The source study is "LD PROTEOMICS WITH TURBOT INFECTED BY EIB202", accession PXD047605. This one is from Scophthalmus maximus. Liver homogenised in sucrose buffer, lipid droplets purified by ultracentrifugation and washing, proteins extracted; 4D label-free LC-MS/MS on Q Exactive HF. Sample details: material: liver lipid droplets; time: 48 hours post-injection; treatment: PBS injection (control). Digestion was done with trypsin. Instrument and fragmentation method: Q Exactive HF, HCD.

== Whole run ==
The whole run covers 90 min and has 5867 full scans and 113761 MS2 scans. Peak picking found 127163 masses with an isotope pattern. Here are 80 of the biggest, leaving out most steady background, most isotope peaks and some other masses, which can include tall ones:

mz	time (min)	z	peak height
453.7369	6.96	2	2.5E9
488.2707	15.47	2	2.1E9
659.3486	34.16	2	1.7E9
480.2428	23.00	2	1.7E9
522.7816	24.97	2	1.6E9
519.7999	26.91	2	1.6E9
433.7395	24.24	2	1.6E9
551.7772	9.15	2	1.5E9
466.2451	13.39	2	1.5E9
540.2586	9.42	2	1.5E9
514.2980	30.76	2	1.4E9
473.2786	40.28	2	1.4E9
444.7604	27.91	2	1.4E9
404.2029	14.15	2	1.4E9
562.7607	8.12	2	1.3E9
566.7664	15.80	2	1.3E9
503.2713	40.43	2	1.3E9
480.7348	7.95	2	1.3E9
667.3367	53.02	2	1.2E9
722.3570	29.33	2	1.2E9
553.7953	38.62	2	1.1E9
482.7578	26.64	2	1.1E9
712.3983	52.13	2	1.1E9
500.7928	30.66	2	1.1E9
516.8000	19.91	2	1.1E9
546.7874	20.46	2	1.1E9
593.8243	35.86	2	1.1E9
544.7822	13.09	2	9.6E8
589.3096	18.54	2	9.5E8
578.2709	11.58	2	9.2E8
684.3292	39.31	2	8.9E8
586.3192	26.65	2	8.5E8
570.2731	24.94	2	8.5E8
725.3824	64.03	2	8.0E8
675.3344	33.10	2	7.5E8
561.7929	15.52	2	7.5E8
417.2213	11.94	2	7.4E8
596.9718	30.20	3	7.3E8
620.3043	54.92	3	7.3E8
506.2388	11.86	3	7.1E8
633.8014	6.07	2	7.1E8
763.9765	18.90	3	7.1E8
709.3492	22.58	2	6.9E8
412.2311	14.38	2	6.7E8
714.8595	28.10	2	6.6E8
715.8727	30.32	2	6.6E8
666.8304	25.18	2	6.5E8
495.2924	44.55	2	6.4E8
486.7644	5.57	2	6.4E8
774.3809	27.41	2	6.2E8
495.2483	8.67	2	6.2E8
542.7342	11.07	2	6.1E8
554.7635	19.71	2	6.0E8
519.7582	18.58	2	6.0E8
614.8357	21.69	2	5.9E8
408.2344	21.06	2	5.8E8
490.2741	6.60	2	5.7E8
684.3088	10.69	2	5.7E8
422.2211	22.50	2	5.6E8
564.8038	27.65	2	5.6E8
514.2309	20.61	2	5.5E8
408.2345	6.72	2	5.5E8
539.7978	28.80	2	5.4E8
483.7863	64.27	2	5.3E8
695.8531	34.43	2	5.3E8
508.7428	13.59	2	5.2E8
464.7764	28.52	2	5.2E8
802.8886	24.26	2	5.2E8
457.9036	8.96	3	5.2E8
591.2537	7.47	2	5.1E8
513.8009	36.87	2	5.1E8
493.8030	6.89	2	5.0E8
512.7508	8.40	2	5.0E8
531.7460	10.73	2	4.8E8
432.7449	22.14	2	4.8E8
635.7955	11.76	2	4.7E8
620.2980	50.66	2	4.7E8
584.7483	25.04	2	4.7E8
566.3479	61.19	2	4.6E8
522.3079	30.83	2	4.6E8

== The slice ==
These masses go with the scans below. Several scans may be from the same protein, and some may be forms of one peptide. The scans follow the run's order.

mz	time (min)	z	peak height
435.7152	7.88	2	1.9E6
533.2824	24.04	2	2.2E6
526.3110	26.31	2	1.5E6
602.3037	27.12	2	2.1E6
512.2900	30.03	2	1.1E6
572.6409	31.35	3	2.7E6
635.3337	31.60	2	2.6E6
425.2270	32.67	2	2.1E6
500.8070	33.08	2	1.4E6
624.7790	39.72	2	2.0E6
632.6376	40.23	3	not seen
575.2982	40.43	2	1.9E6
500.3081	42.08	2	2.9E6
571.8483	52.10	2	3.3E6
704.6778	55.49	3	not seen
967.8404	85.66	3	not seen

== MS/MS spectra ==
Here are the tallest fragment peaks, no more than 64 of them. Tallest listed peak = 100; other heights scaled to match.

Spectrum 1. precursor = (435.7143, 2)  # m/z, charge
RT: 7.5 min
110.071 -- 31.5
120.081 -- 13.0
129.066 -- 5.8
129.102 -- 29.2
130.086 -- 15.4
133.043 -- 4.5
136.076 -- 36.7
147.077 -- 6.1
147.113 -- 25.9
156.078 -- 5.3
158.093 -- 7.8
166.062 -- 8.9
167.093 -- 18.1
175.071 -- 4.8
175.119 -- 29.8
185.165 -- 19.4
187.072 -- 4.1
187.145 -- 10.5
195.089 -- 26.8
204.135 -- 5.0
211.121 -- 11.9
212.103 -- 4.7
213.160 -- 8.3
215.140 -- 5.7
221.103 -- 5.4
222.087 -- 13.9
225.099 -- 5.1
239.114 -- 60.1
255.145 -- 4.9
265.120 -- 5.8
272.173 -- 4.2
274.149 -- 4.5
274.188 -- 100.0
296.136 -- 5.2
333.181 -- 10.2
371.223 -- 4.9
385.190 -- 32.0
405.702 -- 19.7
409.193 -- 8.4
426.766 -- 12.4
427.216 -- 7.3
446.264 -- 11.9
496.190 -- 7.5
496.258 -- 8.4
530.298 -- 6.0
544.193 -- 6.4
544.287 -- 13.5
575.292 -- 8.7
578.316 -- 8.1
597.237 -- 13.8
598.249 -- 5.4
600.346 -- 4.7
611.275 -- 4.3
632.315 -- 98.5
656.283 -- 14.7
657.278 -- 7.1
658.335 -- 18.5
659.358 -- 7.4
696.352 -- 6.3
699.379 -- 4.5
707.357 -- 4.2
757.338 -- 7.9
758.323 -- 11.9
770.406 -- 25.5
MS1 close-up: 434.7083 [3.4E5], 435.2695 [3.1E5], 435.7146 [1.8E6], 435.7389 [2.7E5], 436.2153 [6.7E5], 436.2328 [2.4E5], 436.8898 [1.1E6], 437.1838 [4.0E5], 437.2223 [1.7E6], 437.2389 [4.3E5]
What each peak is:
- y2, 274.188
- y5, 632.315
- b2, 239.114
- y6++, 385.190
- imm(H), 110.071
- y1, 175.119
- int(HG), 195.089
- int(HG-CO), 167.093
- b5, 597.237
- a2, 211.121
- y4, 575.292
- y1-NH3, 158.093
- int(HGWD), 496.190
- b2-H2O, 221.103
- b3, 296.136
Best hit: THGWDVR
Conf.: very strong, 99%
Source protein: Ig-like domain-containing protein (F2P81_015145, A0A6A4SJZ8)

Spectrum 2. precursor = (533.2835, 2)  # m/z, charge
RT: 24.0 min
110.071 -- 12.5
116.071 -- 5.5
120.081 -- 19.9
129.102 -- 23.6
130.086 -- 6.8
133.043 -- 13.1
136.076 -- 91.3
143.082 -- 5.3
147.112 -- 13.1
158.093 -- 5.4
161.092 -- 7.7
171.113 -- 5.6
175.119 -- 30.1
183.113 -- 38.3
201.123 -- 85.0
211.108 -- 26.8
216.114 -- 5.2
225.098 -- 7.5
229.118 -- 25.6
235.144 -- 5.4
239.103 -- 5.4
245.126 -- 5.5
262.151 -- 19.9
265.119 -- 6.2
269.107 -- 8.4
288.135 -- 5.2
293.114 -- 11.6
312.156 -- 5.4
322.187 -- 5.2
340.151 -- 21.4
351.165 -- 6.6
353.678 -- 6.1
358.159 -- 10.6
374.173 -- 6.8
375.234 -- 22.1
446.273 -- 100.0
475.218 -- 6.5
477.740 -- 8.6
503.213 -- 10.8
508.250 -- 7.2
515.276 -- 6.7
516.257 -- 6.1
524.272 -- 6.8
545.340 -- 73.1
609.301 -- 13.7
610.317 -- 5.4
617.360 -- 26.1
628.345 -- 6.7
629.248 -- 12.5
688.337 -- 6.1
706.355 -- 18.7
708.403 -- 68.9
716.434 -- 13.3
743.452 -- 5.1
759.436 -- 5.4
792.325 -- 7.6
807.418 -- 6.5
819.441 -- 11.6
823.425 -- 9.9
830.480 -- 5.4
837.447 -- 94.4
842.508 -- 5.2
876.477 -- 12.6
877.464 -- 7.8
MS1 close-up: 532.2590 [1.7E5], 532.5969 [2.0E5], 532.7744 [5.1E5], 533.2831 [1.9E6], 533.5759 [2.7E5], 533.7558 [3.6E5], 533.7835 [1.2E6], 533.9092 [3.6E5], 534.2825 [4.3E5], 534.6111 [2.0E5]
What each peak is:
- y4, 446.273
- y7, 837.447
- imm(Y), 136.076
- a2, 201.123
- y5, 545.340
- y6, 708.403
- y1, 175.119
- b2-H2O, 211.108
- b2, 229.118
- y3, 375.234
- b3-H2O, 340.151
- y2, 262.151
- int(EY), 293.114
- y7-H2O, 819.441
- b4-H2O, 503.213
- b3, 358.159
- p-H2O++, 524.272
- int(EY-CO), 265.119
- int(VA), 171.113
- y2-NH3, 245.126
- y1-NH3, 158.093
Best hit: EVEYVALSR
Conf.: very strong, 99%
Source protein: von Willebrand factor A domain-containing protein 8 (VWA8, A0A8D3DFM7)

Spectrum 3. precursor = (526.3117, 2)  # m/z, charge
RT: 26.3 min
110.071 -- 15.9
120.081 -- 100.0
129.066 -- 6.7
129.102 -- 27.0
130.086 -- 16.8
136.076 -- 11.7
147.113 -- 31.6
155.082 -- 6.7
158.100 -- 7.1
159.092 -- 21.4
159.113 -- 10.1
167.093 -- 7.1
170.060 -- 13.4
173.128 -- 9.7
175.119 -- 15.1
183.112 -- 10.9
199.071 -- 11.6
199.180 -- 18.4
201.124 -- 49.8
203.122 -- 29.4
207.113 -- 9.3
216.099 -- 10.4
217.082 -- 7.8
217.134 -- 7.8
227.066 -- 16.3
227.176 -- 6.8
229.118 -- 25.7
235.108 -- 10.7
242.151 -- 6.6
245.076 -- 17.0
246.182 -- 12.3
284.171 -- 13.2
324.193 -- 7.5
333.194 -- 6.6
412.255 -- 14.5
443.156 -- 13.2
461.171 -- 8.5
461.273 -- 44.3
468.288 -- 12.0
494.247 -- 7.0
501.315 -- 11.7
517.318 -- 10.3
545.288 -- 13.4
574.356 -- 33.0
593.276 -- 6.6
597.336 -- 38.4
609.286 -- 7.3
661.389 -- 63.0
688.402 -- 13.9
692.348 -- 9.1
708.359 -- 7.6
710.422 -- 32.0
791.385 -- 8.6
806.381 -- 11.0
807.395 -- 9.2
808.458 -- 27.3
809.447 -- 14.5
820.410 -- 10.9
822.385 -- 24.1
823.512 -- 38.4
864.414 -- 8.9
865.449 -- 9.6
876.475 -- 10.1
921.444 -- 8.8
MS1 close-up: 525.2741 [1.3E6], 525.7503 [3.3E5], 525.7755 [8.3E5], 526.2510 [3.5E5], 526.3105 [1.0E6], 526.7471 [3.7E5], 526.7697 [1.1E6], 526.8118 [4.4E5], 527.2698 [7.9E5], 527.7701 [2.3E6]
What each peak is:
- a2, 201.124
- y5, 597.336
- y7, 823.512
- y6, 710.422
- y1, 147.113
- y1-H2O, 129.102
- b2, 229.118
- y1-NH3, 130.086
- imm(H), 110.071
- y7++, 412.255
- y2, 284.171
- y4, 468.288
- b3-H2O, 324.193
Best hit: EVLIEALHK
Conf.: very strong, 99%
Source protein: von Willebrand factor A domain-containing protein 8 (VWA8, A0A8D3DFM7)

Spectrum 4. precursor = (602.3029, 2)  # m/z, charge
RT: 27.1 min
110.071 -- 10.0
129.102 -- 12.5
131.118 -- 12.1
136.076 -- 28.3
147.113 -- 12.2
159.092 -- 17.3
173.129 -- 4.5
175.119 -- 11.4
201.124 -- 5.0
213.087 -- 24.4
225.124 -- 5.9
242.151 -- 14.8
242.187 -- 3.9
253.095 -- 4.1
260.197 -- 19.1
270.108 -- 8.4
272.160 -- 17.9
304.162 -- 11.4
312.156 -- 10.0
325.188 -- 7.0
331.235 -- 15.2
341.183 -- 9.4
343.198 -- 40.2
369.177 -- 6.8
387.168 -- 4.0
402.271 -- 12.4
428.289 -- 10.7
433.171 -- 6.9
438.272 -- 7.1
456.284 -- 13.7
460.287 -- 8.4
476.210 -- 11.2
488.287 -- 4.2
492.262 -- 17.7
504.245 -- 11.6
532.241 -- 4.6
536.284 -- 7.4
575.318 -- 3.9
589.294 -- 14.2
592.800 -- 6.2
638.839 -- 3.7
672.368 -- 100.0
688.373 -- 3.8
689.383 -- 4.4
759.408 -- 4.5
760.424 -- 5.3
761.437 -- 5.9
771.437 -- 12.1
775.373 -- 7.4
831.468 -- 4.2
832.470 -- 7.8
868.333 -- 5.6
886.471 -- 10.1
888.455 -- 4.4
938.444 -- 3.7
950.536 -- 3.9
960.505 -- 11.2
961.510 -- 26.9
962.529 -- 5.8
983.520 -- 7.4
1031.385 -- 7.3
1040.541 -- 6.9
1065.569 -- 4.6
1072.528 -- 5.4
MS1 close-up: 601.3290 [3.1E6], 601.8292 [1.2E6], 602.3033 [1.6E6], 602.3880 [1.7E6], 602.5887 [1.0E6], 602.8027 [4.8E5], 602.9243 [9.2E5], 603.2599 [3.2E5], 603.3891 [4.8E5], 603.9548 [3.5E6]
What each peak is:
- y6, 672.368
- imm(Y), 136.076
- y9++, 492.262
- y7, 771.437
- a5, 504.245
- y1, 175.119
- y8, 886.471
- int(PDV), 312.156
- int(GPD), 270.108
- y4, 460.287
- y9, 983.520
- b4, 433.171
- y10, 1040.541
- int(GPDV), 369.177
- b5, 532.241
- y5, 575.318
Best hit: YGPDVPDATLR
Conf.: very strong, 99%
Source protein: von Willebrand factor A domain-containing protein 8 (VWA8, A0A8D3DFM7)

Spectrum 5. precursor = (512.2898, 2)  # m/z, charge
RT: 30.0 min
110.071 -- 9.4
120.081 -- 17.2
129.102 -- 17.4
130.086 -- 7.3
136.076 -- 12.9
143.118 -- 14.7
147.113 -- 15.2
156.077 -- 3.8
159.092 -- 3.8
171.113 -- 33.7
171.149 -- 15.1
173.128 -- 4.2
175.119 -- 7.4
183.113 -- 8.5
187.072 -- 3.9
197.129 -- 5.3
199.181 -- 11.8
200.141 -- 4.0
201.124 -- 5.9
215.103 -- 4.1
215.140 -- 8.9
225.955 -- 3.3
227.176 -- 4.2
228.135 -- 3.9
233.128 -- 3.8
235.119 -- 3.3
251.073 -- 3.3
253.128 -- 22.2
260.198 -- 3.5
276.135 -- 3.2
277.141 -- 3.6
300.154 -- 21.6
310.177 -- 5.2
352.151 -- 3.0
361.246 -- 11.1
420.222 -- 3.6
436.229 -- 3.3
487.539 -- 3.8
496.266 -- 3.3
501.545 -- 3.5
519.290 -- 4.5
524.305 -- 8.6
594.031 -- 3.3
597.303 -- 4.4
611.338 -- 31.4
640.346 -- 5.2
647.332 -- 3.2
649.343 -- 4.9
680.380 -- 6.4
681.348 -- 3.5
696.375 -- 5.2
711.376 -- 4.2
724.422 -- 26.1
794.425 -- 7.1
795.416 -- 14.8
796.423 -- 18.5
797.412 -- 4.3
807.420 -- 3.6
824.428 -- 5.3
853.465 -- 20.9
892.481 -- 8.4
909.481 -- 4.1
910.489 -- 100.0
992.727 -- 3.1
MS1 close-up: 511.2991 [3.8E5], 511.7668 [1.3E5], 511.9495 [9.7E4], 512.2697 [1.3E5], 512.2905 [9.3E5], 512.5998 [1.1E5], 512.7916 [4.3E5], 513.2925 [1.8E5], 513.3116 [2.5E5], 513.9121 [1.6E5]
What each peak is:
- y8, 910.489
- b2, 171.113
- y5, 611.338
- y6, 724.422
- b3, 300.154
- y7, 853.465
- y1-H2O, 129.102
- y1, 147.113
- a2, 143.118
- imm(Y), 136.076
- y3, 361.246
- int(TL), 215.140
- y4, 524.305
- int(IS-H2O), 183.113
- y8-H2O, 892.481
- y1-NH3, 130.086
- int(IS), 201.124
- int(TL-H2O), 197.129
- int(IS-CO), 173.128
- int(GE), 187.072
- y2, 260.198
- int(SYT), 352.151
Best hit: IGEISYTLK
Conf.: very strong, 99%
Source protein: von Willebrand factor A domain-containing protein 8 (VWA8, A0A8D3DFM7)

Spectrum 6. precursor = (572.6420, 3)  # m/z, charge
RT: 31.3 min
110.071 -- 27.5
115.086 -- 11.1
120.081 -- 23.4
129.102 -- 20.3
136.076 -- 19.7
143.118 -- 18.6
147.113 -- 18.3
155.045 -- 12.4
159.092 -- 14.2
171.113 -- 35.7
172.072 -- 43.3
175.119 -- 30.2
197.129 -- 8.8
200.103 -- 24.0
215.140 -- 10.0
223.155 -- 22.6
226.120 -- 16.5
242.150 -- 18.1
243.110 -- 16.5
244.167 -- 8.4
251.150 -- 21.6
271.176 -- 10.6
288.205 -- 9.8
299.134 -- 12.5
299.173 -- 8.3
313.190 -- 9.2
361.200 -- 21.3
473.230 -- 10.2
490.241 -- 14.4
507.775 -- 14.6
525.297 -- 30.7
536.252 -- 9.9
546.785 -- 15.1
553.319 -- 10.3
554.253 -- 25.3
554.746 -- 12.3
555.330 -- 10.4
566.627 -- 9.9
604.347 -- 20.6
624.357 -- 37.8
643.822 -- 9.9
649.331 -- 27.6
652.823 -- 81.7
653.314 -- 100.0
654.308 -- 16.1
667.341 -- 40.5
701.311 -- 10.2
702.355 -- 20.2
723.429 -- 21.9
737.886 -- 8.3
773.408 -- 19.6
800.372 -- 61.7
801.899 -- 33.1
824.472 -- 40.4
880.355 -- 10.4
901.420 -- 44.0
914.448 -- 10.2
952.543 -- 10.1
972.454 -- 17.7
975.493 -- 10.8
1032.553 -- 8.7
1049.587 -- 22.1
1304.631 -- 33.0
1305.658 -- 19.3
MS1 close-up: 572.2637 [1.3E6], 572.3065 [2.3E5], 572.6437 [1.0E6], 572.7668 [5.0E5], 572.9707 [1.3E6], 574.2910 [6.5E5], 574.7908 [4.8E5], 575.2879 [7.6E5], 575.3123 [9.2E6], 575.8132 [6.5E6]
What each peak is:
- b6, 667.341
- y7, 824.472
- y5, 624.357
- y9++, 525.297
- y1, 175.119
- b6-H2O, 649.331
- imm(H), 110.071
- b5, 554.253
- a2, 223.155
- y9, 1049.587
- y6, 723.429
- b2, 251.150
- b10++, 546.785
- b9-H2O, 975.493
- y2-NH3, 271.176
- y4, 553.319
- y8, 952.543
- b5-H2O, 536.252
- y2, 288.205
- y9-NH3, 1032.553
- int(VAQ), 299.173
Best hit: HITDSLPQTVAQHLR
Conf.: very strong, 99%
Source protein: von Willebrand factor A domain-containing protein 8 (VWA8, A0A8D3DFM7)
Probable co-eluting peptide: GNATFYEWR, 2+, precursor 572.26. Ions: b2 172.072, b3 243.110, y2 361.200, y3 490.241, y5 800.372, y6 901.420, y7 972.454

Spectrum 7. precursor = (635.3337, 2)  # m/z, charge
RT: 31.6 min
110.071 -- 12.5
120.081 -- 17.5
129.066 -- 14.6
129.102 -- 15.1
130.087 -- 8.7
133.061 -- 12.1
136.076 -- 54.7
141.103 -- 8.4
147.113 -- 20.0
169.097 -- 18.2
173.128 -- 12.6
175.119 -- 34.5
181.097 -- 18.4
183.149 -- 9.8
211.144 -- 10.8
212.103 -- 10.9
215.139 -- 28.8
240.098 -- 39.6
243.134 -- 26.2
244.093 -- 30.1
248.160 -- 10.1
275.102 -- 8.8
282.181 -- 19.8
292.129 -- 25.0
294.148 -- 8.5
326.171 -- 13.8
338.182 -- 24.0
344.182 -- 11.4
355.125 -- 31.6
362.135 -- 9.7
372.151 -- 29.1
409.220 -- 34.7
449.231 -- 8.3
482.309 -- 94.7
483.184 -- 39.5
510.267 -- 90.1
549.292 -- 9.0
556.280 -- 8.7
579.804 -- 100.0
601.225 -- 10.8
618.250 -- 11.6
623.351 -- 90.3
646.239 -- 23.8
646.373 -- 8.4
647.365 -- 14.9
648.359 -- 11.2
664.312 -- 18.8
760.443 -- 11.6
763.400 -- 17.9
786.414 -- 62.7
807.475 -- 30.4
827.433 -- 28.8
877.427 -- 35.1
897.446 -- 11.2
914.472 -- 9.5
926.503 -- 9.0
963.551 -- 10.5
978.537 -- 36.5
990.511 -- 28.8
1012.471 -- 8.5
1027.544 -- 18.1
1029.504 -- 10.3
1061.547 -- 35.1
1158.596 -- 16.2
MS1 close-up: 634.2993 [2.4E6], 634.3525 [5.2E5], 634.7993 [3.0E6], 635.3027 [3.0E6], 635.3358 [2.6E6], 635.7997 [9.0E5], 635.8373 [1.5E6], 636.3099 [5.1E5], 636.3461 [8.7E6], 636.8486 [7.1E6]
What each peak is:
- y4, 482.309
- imm(Y), 136.076
- y9, 978.537
- y1, 175.119
- y7, 807.475
- b2, 292.129
- b2-NH3, 275.102
Best hit: YQGNPLDPPLR
Conf.: strong, 90%
Source protein: von Willebrand factor A domain-containing protein 8 (VWA8, A0A8D3DFM7)
Probable co-eluting peptide: IETVGTLYVM[+15.9949]K, 2+, precursor 635.34. Ions: y1 147.113, b2 243.134, y2 294.148, b3 344.182, y4 556.280, y7 827.433, y8 926.503, y9 1027.544

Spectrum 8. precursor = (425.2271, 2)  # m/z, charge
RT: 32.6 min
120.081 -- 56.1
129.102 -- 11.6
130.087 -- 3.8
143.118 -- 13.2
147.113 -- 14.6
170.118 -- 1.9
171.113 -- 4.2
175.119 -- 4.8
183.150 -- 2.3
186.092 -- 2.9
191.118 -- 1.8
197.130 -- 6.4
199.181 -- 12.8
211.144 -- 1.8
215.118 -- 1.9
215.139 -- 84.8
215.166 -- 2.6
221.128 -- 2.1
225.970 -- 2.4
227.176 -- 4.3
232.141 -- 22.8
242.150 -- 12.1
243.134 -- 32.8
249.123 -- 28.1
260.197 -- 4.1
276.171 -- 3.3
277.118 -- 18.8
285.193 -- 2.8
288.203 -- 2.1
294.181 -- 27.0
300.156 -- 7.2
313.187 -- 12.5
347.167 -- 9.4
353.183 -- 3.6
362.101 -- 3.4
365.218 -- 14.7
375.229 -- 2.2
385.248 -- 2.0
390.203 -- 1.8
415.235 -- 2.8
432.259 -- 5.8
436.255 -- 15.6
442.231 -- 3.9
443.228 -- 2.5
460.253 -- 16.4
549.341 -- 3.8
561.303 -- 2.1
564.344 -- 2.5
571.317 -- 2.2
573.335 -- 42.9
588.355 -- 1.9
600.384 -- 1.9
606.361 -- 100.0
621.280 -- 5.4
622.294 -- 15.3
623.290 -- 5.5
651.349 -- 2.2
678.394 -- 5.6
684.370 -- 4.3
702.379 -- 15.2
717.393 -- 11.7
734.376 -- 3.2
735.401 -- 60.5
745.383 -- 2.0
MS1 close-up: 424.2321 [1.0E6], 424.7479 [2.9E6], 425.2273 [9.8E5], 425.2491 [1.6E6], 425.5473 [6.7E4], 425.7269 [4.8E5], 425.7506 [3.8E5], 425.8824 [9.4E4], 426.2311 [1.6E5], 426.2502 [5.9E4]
What each peak is:
- imm(F), 120.081
- y5, 573.335
- a2, 249.123
- y2, 232.141
- b2, 277.118
- y4, 460.253
- y6, 702.379
- y3, 347.167
- y1, 175.119
- y6-H2O, 684.370
- y4-NH3, 443.228
- b3, 390.203
Best hit: FELLDGR
Conf.: very strong, 99%
Source protein: von Willebrand factor A domain-containing protein 8 (VWA8, A0A8D3DFM7)
Probable co-eluting peptide: LEGLAAFK, 2+, precursor 424.75. Ions: y1 147.113, b2 243.134, y2 294.181, b3 300.156, y3 365.218, y4 436.255, y5 549.341, y6 606.361, y7 735.401

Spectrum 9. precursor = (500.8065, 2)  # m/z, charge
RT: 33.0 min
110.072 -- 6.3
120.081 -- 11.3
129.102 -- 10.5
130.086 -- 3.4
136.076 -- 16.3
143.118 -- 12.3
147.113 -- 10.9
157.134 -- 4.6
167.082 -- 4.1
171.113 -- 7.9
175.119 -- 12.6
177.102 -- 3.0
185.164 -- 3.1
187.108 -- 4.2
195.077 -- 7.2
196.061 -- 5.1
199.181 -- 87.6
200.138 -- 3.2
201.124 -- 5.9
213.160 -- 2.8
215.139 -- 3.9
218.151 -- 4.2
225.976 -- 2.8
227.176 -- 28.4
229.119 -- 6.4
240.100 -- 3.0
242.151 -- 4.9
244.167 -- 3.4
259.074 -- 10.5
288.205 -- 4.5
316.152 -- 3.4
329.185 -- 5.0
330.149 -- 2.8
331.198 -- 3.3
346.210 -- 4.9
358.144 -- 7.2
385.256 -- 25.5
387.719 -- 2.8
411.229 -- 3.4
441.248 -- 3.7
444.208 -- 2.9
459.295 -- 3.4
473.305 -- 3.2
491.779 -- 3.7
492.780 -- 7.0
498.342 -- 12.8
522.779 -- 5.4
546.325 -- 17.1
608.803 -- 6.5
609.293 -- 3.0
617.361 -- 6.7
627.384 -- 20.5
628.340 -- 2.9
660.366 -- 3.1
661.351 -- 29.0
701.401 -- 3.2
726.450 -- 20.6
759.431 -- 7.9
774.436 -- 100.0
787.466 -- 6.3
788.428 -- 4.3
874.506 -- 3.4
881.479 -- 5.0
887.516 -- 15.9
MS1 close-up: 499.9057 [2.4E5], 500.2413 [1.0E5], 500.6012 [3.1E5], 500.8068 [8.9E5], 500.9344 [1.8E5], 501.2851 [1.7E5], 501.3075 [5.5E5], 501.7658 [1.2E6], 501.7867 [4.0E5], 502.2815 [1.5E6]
What each peak is:
- y7, 774.436
- a2, 199.181
- y6, 661.351
- b2, 227.176
- y5, 546.325
- y8, 887.516
- y1, 147.113
- y1-H2O, 129.102
- int(LD), 229.119
- y2-NH3, 201.124
- y3-NH3, 329.185
- int(LQ), 242.151
- y3, 346.210
- y2, 218.151
- y4, 459.295
- y1-NH3, 130.086
- int(LDS), 316.152
- y2-H2O, 200.138
- int(DSLQ), 444.208
- y7++, 387.719
Best hit: IILDSLQAK
Conf.: very strong, 99%
Source protein: von Willebrand factor A domain-containing protein 8 (VWA8, A0A8D3DFM7)

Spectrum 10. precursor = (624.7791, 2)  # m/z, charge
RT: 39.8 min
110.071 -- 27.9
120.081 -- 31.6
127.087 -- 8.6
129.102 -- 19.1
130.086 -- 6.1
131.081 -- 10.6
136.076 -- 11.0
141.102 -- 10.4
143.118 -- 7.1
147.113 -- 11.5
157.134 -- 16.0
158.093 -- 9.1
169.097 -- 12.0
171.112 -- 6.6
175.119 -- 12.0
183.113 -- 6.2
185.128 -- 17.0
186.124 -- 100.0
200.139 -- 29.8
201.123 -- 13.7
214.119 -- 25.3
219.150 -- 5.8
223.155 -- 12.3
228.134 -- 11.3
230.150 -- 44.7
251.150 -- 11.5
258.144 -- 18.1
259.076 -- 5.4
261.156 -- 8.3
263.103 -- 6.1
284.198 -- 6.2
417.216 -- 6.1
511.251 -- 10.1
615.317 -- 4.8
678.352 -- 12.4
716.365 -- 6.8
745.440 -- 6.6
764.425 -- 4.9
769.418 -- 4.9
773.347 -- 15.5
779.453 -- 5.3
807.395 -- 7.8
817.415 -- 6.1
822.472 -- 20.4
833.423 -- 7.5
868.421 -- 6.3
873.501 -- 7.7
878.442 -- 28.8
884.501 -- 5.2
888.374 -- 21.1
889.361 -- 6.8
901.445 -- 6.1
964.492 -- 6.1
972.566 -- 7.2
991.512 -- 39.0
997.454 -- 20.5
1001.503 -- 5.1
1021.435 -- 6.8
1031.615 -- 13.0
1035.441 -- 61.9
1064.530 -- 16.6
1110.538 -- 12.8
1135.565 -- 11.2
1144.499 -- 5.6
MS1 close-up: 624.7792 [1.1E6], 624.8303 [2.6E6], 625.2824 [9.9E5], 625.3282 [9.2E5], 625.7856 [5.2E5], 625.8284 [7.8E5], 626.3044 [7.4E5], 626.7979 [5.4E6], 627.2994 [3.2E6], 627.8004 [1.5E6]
What each peak is:
- a2, 186.124
- y8, 1035.441
- imm(F), 120.081
- b2, 214.119
- y7, 888.374
- y1-H2O, 129.102
- y6, 773.347
- y1, 147.113
- imm(Y), 136.076
- y4, 511.251
- y2, 261.156
- y1-NH3, 130.086
Best hit: NVFDFDSYNK
Conf.: very strong, 99%
Source protein: von Willebrand factor A domain-containing protein 8 (VWA8, A0A8D3DFM7)

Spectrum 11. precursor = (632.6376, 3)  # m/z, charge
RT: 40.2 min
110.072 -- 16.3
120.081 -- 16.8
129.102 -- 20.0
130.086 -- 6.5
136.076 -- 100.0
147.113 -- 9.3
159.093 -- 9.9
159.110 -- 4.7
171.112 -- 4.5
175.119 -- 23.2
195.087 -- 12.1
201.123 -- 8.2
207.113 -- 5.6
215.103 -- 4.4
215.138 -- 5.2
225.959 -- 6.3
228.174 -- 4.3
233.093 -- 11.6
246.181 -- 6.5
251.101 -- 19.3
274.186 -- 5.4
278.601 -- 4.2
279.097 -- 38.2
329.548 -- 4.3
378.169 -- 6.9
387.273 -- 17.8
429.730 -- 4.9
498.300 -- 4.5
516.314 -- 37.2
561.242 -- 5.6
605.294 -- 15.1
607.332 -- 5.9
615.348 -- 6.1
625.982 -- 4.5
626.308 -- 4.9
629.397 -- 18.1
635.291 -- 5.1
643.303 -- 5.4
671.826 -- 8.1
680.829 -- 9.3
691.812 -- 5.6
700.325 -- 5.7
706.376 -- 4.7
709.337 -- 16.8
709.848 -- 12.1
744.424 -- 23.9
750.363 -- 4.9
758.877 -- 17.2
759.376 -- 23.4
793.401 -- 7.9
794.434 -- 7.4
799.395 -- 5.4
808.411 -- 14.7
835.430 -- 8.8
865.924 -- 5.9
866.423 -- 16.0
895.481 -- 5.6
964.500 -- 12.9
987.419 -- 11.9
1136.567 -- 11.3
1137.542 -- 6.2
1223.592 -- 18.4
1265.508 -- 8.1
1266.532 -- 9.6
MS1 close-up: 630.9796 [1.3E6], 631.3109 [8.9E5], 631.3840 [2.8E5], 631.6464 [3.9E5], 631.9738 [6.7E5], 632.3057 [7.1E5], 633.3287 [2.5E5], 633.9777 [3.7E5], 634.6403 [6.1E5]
What each peak is:
- imm(Y), 136.076
- b2, 279.097
- y4, 516.314
- y6, 744.424
- y14++ isotope, 759.376
- y1, 175.119
- a2, 251.101
- y11, 1223.592
- y5, 629.397
- y3, 387.273
- y14++, 758.877
- y13++, 709.337
- imm(H), 110.072
- y16++ isotope, 866.423
- y15++, 808.411
- y8, 964.500
- int(GH), 195.087
- b10, 987.419
- y10, 1136.567
- y12++, 680.829
- b12, 1265.508
- y12-H2O++, 671.826
- b3, 378.169
- y16++, 865.924
- y13-H2O++, 700.325
- y2, 274.186
- y15-H2O++, 799.395
- y14-NH3++, 750.363
- y4-H2O, 498.300
- int(DV), 215.103
Best hit: YDVVGHSGDGYDIELVR at M+2
Conf.: very strong, 99%
Source protein: von Willebrand factor A domain-containing protein 8 (VWA8, A0A8D3DFM7)

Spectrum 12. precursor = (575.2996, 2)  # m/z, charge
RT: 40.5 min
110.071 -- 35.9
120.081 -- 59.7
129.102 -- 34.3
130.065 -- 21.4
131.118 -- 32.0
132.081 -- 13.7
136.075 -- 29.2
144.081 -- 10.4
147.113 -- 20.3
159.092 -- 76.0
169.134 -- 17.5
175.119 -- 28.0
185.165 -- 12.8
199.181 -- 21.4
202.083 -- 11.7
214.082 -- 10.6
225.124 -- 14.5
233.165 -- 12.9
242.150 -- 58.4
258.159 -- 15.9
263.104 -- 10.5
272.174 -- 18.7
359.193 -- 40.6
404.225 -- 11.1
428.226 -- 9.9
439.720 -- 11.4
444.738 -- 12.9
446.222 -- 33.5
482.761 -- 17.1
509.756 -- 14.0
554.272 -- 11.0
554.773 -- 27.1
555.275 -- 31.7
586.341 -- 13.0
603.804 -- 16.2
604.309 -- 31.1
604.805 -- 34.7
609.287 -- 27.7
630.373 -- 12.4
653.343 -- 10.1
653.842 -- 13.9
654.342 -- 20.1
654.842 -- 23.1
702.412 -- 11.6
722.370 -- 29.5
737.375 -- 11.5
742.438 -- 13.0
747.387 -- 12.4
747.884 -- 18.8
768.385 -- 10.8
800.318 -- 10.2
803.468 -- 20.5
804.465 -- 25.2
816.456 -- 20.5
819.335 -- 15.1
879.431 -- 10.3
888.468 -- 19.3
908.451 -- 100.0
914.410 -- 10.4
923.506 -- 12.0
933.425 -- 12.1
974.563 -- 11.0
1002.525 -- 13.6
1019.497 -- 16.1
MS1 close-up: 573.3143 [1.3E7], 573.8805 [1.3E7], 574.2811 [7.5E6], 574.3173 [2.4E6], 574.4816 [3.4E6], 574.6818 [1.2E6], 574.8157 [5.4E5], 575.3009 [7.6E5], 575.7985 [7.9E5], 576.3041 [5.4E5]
What each peak is:
- y7, 908.451
- imm(W), 159.092
- b2, 242.150
- y3, 359.193
- y1-H2O, 129.102
- y4, 446.222
- y6, 722.370
- imm(Y), 136.075
- y5, 609.287
- y1, 147.113
- b7, 888.468
- b2-NH3, 225.124
- y8-H2O++, 509.756
- b3, 428.226
Best hit: IQWLYSPDK
Conf.: very strong, 99%
Source protein: Ig-like domain-containing protein (F2P81_015145, A0A6A4SJZ8)

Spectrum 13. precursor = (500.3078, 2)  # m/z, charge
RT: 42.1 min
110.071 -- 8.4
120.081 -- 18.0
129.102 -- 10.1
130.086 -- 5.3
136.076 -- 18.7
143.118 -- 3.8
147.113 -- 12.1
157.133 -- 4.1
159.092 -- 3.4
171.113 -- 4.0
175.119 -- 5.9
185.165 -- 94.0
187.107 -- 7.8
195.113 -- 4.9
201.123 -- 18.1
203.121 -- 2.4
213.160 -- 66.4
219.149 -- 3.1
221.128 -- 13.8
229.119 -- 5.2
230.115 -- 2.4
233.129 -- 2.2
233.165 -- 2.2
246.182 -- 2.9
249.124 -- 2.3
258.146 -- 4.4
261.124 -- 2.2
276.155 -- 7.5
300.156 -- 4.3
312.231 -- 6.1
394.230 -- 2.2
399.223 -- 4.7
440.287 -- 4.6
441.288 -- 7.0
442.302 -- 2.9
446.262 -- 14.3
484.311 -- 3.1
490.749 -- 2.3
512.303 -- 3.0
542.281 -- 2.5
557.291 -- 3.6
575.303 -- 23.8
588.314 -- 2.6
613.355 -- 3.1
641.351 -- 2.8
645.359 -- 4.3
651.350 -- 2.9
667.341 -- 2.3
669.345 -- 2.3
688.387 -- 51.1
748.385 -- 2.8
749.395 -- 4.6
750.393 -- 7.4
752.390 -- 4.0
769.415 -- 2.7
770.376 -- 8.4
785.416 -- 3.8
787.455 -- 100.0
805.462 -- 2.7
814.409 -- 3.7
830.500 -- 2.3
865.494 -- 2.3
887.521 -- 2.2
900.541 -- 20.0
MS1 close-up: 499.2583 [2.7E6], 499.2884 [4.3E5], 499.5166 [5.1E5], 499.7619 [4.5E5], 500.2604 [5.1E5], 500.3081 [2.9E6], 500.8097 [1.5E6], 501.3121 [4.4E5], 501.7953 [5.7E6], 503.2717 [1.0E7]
What each peak is:
- y7, 787.455
- a2, 185.165
- b2, 213.160
- y6, 688.387
- y5, 575.303
- y8, 900.541
- y4, 446.262
- y1, 147.113
- y1-H2O, 129.102
- y2, 276.155
- b3, 312.231
- y1-NH3, 130.086
- int(VLEG), 399.223
- y2-H2O, 258.146
- int(LEG), 300.156
- int(GL), 171.113
- int(GL-CO), 143.118
- y5-H2O, 557.291
- y7++, 394.230
Best hit: VLVLEGLEK
Conf.: very strong, 99%
Source protein: von Willebrand factor A domain-containing protein 8 (VWA8, A0A8D3DFM7)

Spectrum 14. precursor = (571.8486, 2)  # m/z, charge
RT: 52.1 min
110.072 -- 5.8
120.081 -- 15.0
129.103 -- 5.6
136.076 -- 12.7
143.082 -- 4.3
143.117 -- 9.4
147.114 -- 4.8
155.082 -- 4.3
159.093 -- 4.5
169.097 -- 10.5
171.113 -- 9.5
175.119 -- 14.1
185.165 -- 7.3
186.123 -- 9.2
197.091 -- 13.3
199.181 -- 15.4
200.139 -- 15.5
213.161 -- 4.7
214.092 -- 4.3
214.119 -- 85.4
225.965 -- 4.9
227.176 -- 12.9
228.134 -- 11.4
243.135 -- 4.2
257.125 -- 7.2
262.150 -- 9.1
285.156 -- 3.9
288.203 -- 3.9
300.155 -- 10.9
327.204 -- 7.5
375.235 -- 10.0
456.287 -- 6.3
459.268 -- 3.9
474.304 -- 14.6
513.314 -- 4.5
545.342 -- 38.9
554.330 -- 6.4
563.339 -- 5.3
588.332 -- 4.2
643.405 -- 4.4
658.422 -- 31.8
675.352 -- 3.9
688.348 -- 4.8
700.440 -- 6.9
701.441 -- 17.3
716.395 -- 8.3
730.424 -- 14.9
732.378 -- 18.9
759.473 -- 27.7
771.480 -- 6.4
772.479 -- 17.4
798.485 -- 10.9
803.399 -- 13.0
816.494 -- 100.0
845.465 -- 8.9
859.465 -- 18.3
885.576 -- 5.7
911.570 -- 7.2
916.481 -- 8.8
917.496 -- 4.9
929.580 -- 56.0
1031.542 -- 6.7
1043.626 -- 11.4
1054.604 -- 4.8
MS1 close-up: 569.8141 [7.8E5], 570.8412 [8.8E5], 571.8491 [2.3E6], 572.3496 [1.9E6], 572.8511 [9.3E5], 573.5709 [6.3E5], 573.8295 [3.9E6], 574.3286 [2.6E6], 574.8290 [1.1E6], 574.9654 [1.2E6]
What each peak is:
- y8, 816.494
- b2, 214.119
- y9, 929.580
- y5, 545.342
- y6, 658.422
- y7, 759.473
- int(NL-CO), 200.139
- y4, 474.304
- y1, 175.119
- b2-NH3, 197.091
- y10, 1043.626
- int(NL), 228.134
- y8-H2O, 798.485
- y3, 375.235
- int(LG), 171.113
- int(LG-CO), 143.117
- a2, 186.123
- y2, 262.150
- b3, 327.204
- int(VL-CO), 185.165
- y9-H2O, 911.570
- p-NH3++, 563.339
- int(VL), 213.161
- y10-H2O++, 513.314
- int(NLG), 285.156
Best hit: VNLGTLAVLSR
Conf.: very strong, 99%
Source protein: von Willebrand factor A domain-containing protein 8 (VWA8, A0A8D3DFM7)

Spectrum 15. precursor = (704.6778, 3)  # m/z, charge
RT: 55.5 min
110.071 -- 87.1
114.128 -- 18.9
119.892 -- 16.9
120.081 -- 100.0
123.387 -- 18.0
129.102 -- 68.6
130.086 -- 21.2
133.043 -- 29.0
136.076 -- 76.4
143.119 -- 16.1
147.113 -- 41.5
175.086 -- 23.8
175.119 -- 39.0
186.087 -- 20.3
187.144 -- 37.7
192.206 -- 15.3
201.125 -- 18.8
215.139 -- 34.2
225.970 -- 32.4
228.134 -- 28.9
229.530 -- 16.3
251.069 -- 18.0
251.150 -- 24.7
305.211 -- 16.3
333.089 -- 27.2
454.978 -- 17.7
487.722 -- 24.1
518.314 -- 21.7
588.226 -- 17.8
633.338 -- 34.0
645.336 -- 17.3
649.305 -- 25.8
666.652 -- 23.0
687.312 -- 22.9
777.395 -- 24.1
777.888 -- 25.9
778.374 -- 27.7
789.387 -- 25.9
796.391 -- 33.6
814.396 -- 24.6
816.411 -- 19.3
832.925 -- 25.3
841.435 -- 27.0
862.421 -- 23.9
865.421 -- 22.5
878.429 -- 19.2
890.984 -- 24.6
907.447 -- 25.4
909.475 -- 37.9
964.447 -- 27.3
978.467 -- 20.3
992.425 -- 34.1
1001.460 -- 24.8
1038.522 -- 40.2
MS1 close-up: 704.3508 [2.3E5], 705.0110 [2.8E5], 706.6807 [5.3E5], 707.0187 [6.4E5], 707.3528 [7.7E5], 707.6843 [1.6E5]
What each peak is:
- imm(F), 120.081
- imm(Y), 136.076
- y8, 1038.522
- y1, 175.119
- y7, 909.475
- y5, 633.338
- y6, 796.391
- imm(C(cam)), 133.043
- y6-H2O, 778.374
- y10++, 649.305
- b7, 814.396
- b8++, 487.722
- y4, 518.314
Best hit: ERGETLQC[+57.0215]VELYDVFPR at M+1
Conf.: very strong, 99%
Source protein: von Willebrand factor A domain-containing protein 8 (VWA8, A0A8D3DFM7)

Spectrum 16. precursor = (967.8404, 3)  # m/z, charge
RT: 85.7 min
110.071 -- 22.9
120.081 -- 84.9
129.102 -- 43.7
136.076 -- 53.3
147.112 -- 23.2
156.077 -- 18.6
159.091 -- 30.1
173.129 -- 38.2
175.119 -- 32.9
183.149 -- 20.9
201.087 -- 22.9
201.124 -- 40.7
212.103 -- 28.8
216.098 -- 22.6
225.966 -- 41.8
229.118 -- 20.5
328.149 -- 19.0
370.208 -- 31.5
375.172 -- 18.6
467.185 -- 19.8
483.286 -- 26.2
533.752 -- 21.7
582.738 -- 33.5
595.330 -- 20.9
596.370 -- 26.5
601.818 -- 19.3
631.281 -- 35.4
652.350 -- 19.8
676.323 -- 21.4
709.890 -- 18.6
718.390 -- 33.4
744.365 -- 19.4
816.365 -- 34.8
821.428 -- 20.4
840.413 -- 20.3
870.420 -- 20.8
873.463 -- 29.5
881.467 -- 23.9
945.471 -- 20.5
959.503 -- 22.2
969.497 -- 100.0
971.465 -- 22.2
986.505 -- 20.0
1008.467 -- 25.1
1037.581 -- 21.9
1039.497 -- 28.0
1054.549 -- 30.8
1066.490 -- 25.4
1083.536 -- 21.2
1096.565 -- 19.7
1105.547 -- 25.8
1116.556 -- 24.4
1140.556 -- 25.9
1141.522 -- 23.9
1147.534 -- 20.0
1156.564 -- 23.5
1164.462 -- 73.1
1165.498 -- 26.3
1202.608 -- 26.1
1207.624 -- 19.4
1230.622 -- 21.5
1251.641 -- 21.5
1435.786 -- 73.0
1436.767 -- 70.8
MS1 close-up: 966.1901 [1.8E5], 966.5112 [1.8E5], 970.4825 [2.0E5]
What each peak is:
- y13, 1435.786
- b6, 631.281
- y13++, 718.390
- y3, 370.208
- y16++, 873.463
- y5, 596.370
- y4, 483.286
- b11, 1156.564
- b2, 201.087
- imm(H), 110.071
- y9, 1037.581
- b7, 744.365
- int(PTE), 328.149
- y1, 156.077
- y13-NH3++, 709.890
Best hit: AEEMGLIQGLNPNVPTEAAEQLLLLTH
Conf.: strong, 90%
Source protein: von Willebrand factor A domain-containing protein 8 (VWA8, A0A8D3DFM7)

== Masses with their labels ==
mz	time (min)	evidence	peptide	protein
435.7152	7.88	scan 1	THGWDVR	Ig-like domain-containing protein (A0A6A4SJZ8)
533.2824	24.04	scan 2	EVEYVALSR	VWA8
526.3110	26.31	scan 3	EVLIEALHK	VWA8
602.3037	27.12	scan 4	YGPDVPDATLR	VWA8
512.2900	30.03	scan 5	IGEISYTLK	VWA8
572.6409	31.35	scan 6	HITDSLPQTVAQHLR	VWA8
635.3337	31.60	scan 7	YQGNPLDPPLR	VWA8
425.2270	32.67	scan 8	FELLDGR	VWA8
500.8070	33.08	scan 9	IILDSLQAK	VWA8
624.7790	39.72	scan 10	NVFDFDSYNK	VWA8
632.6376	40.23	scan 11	YDVVGHSGDGYDIELVR at M+2	VWA8
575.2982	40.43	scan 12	IQWLYSPDK	Ig-like domain-containing protein (A0A6A4SJZ8)
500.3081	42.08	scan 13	VLVLEGLEK	VWA8
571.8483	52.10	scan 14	VNLGTLAVLSR	VWA8
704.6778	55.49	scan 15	ERGETLQC[+57.0215]VELYDVFPR at M+1	VWA8
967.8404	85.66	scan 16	AEEMGLIQGLNPNVPTEAAEQLLLLTH	VWA8

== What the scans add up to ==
- Scans 1 and 12: 2 peptides of Ig-like domain-containing protein (F2P81_015145, A0A6A4SJZ8). These scans cover residues 525-531 and 796-804 of its 908 residues.
- Scans 2, 3, 4, 5, 6, 7, 8, 9, 10, 11, 13, 14, 15 and 16: 14 peptides of von Willebrand factor A domain-containing protein 8 (VWA8, A0A8D3DFM7). These scans cover residues 50-58, 70-84, 120-128, 162-170, 238-248, 352-358, 508-518, 609-635, 938-948, 996-1005, 1009-1017, 1134-1150, 1645-1653 and 1747-1763 of its 1894 residues.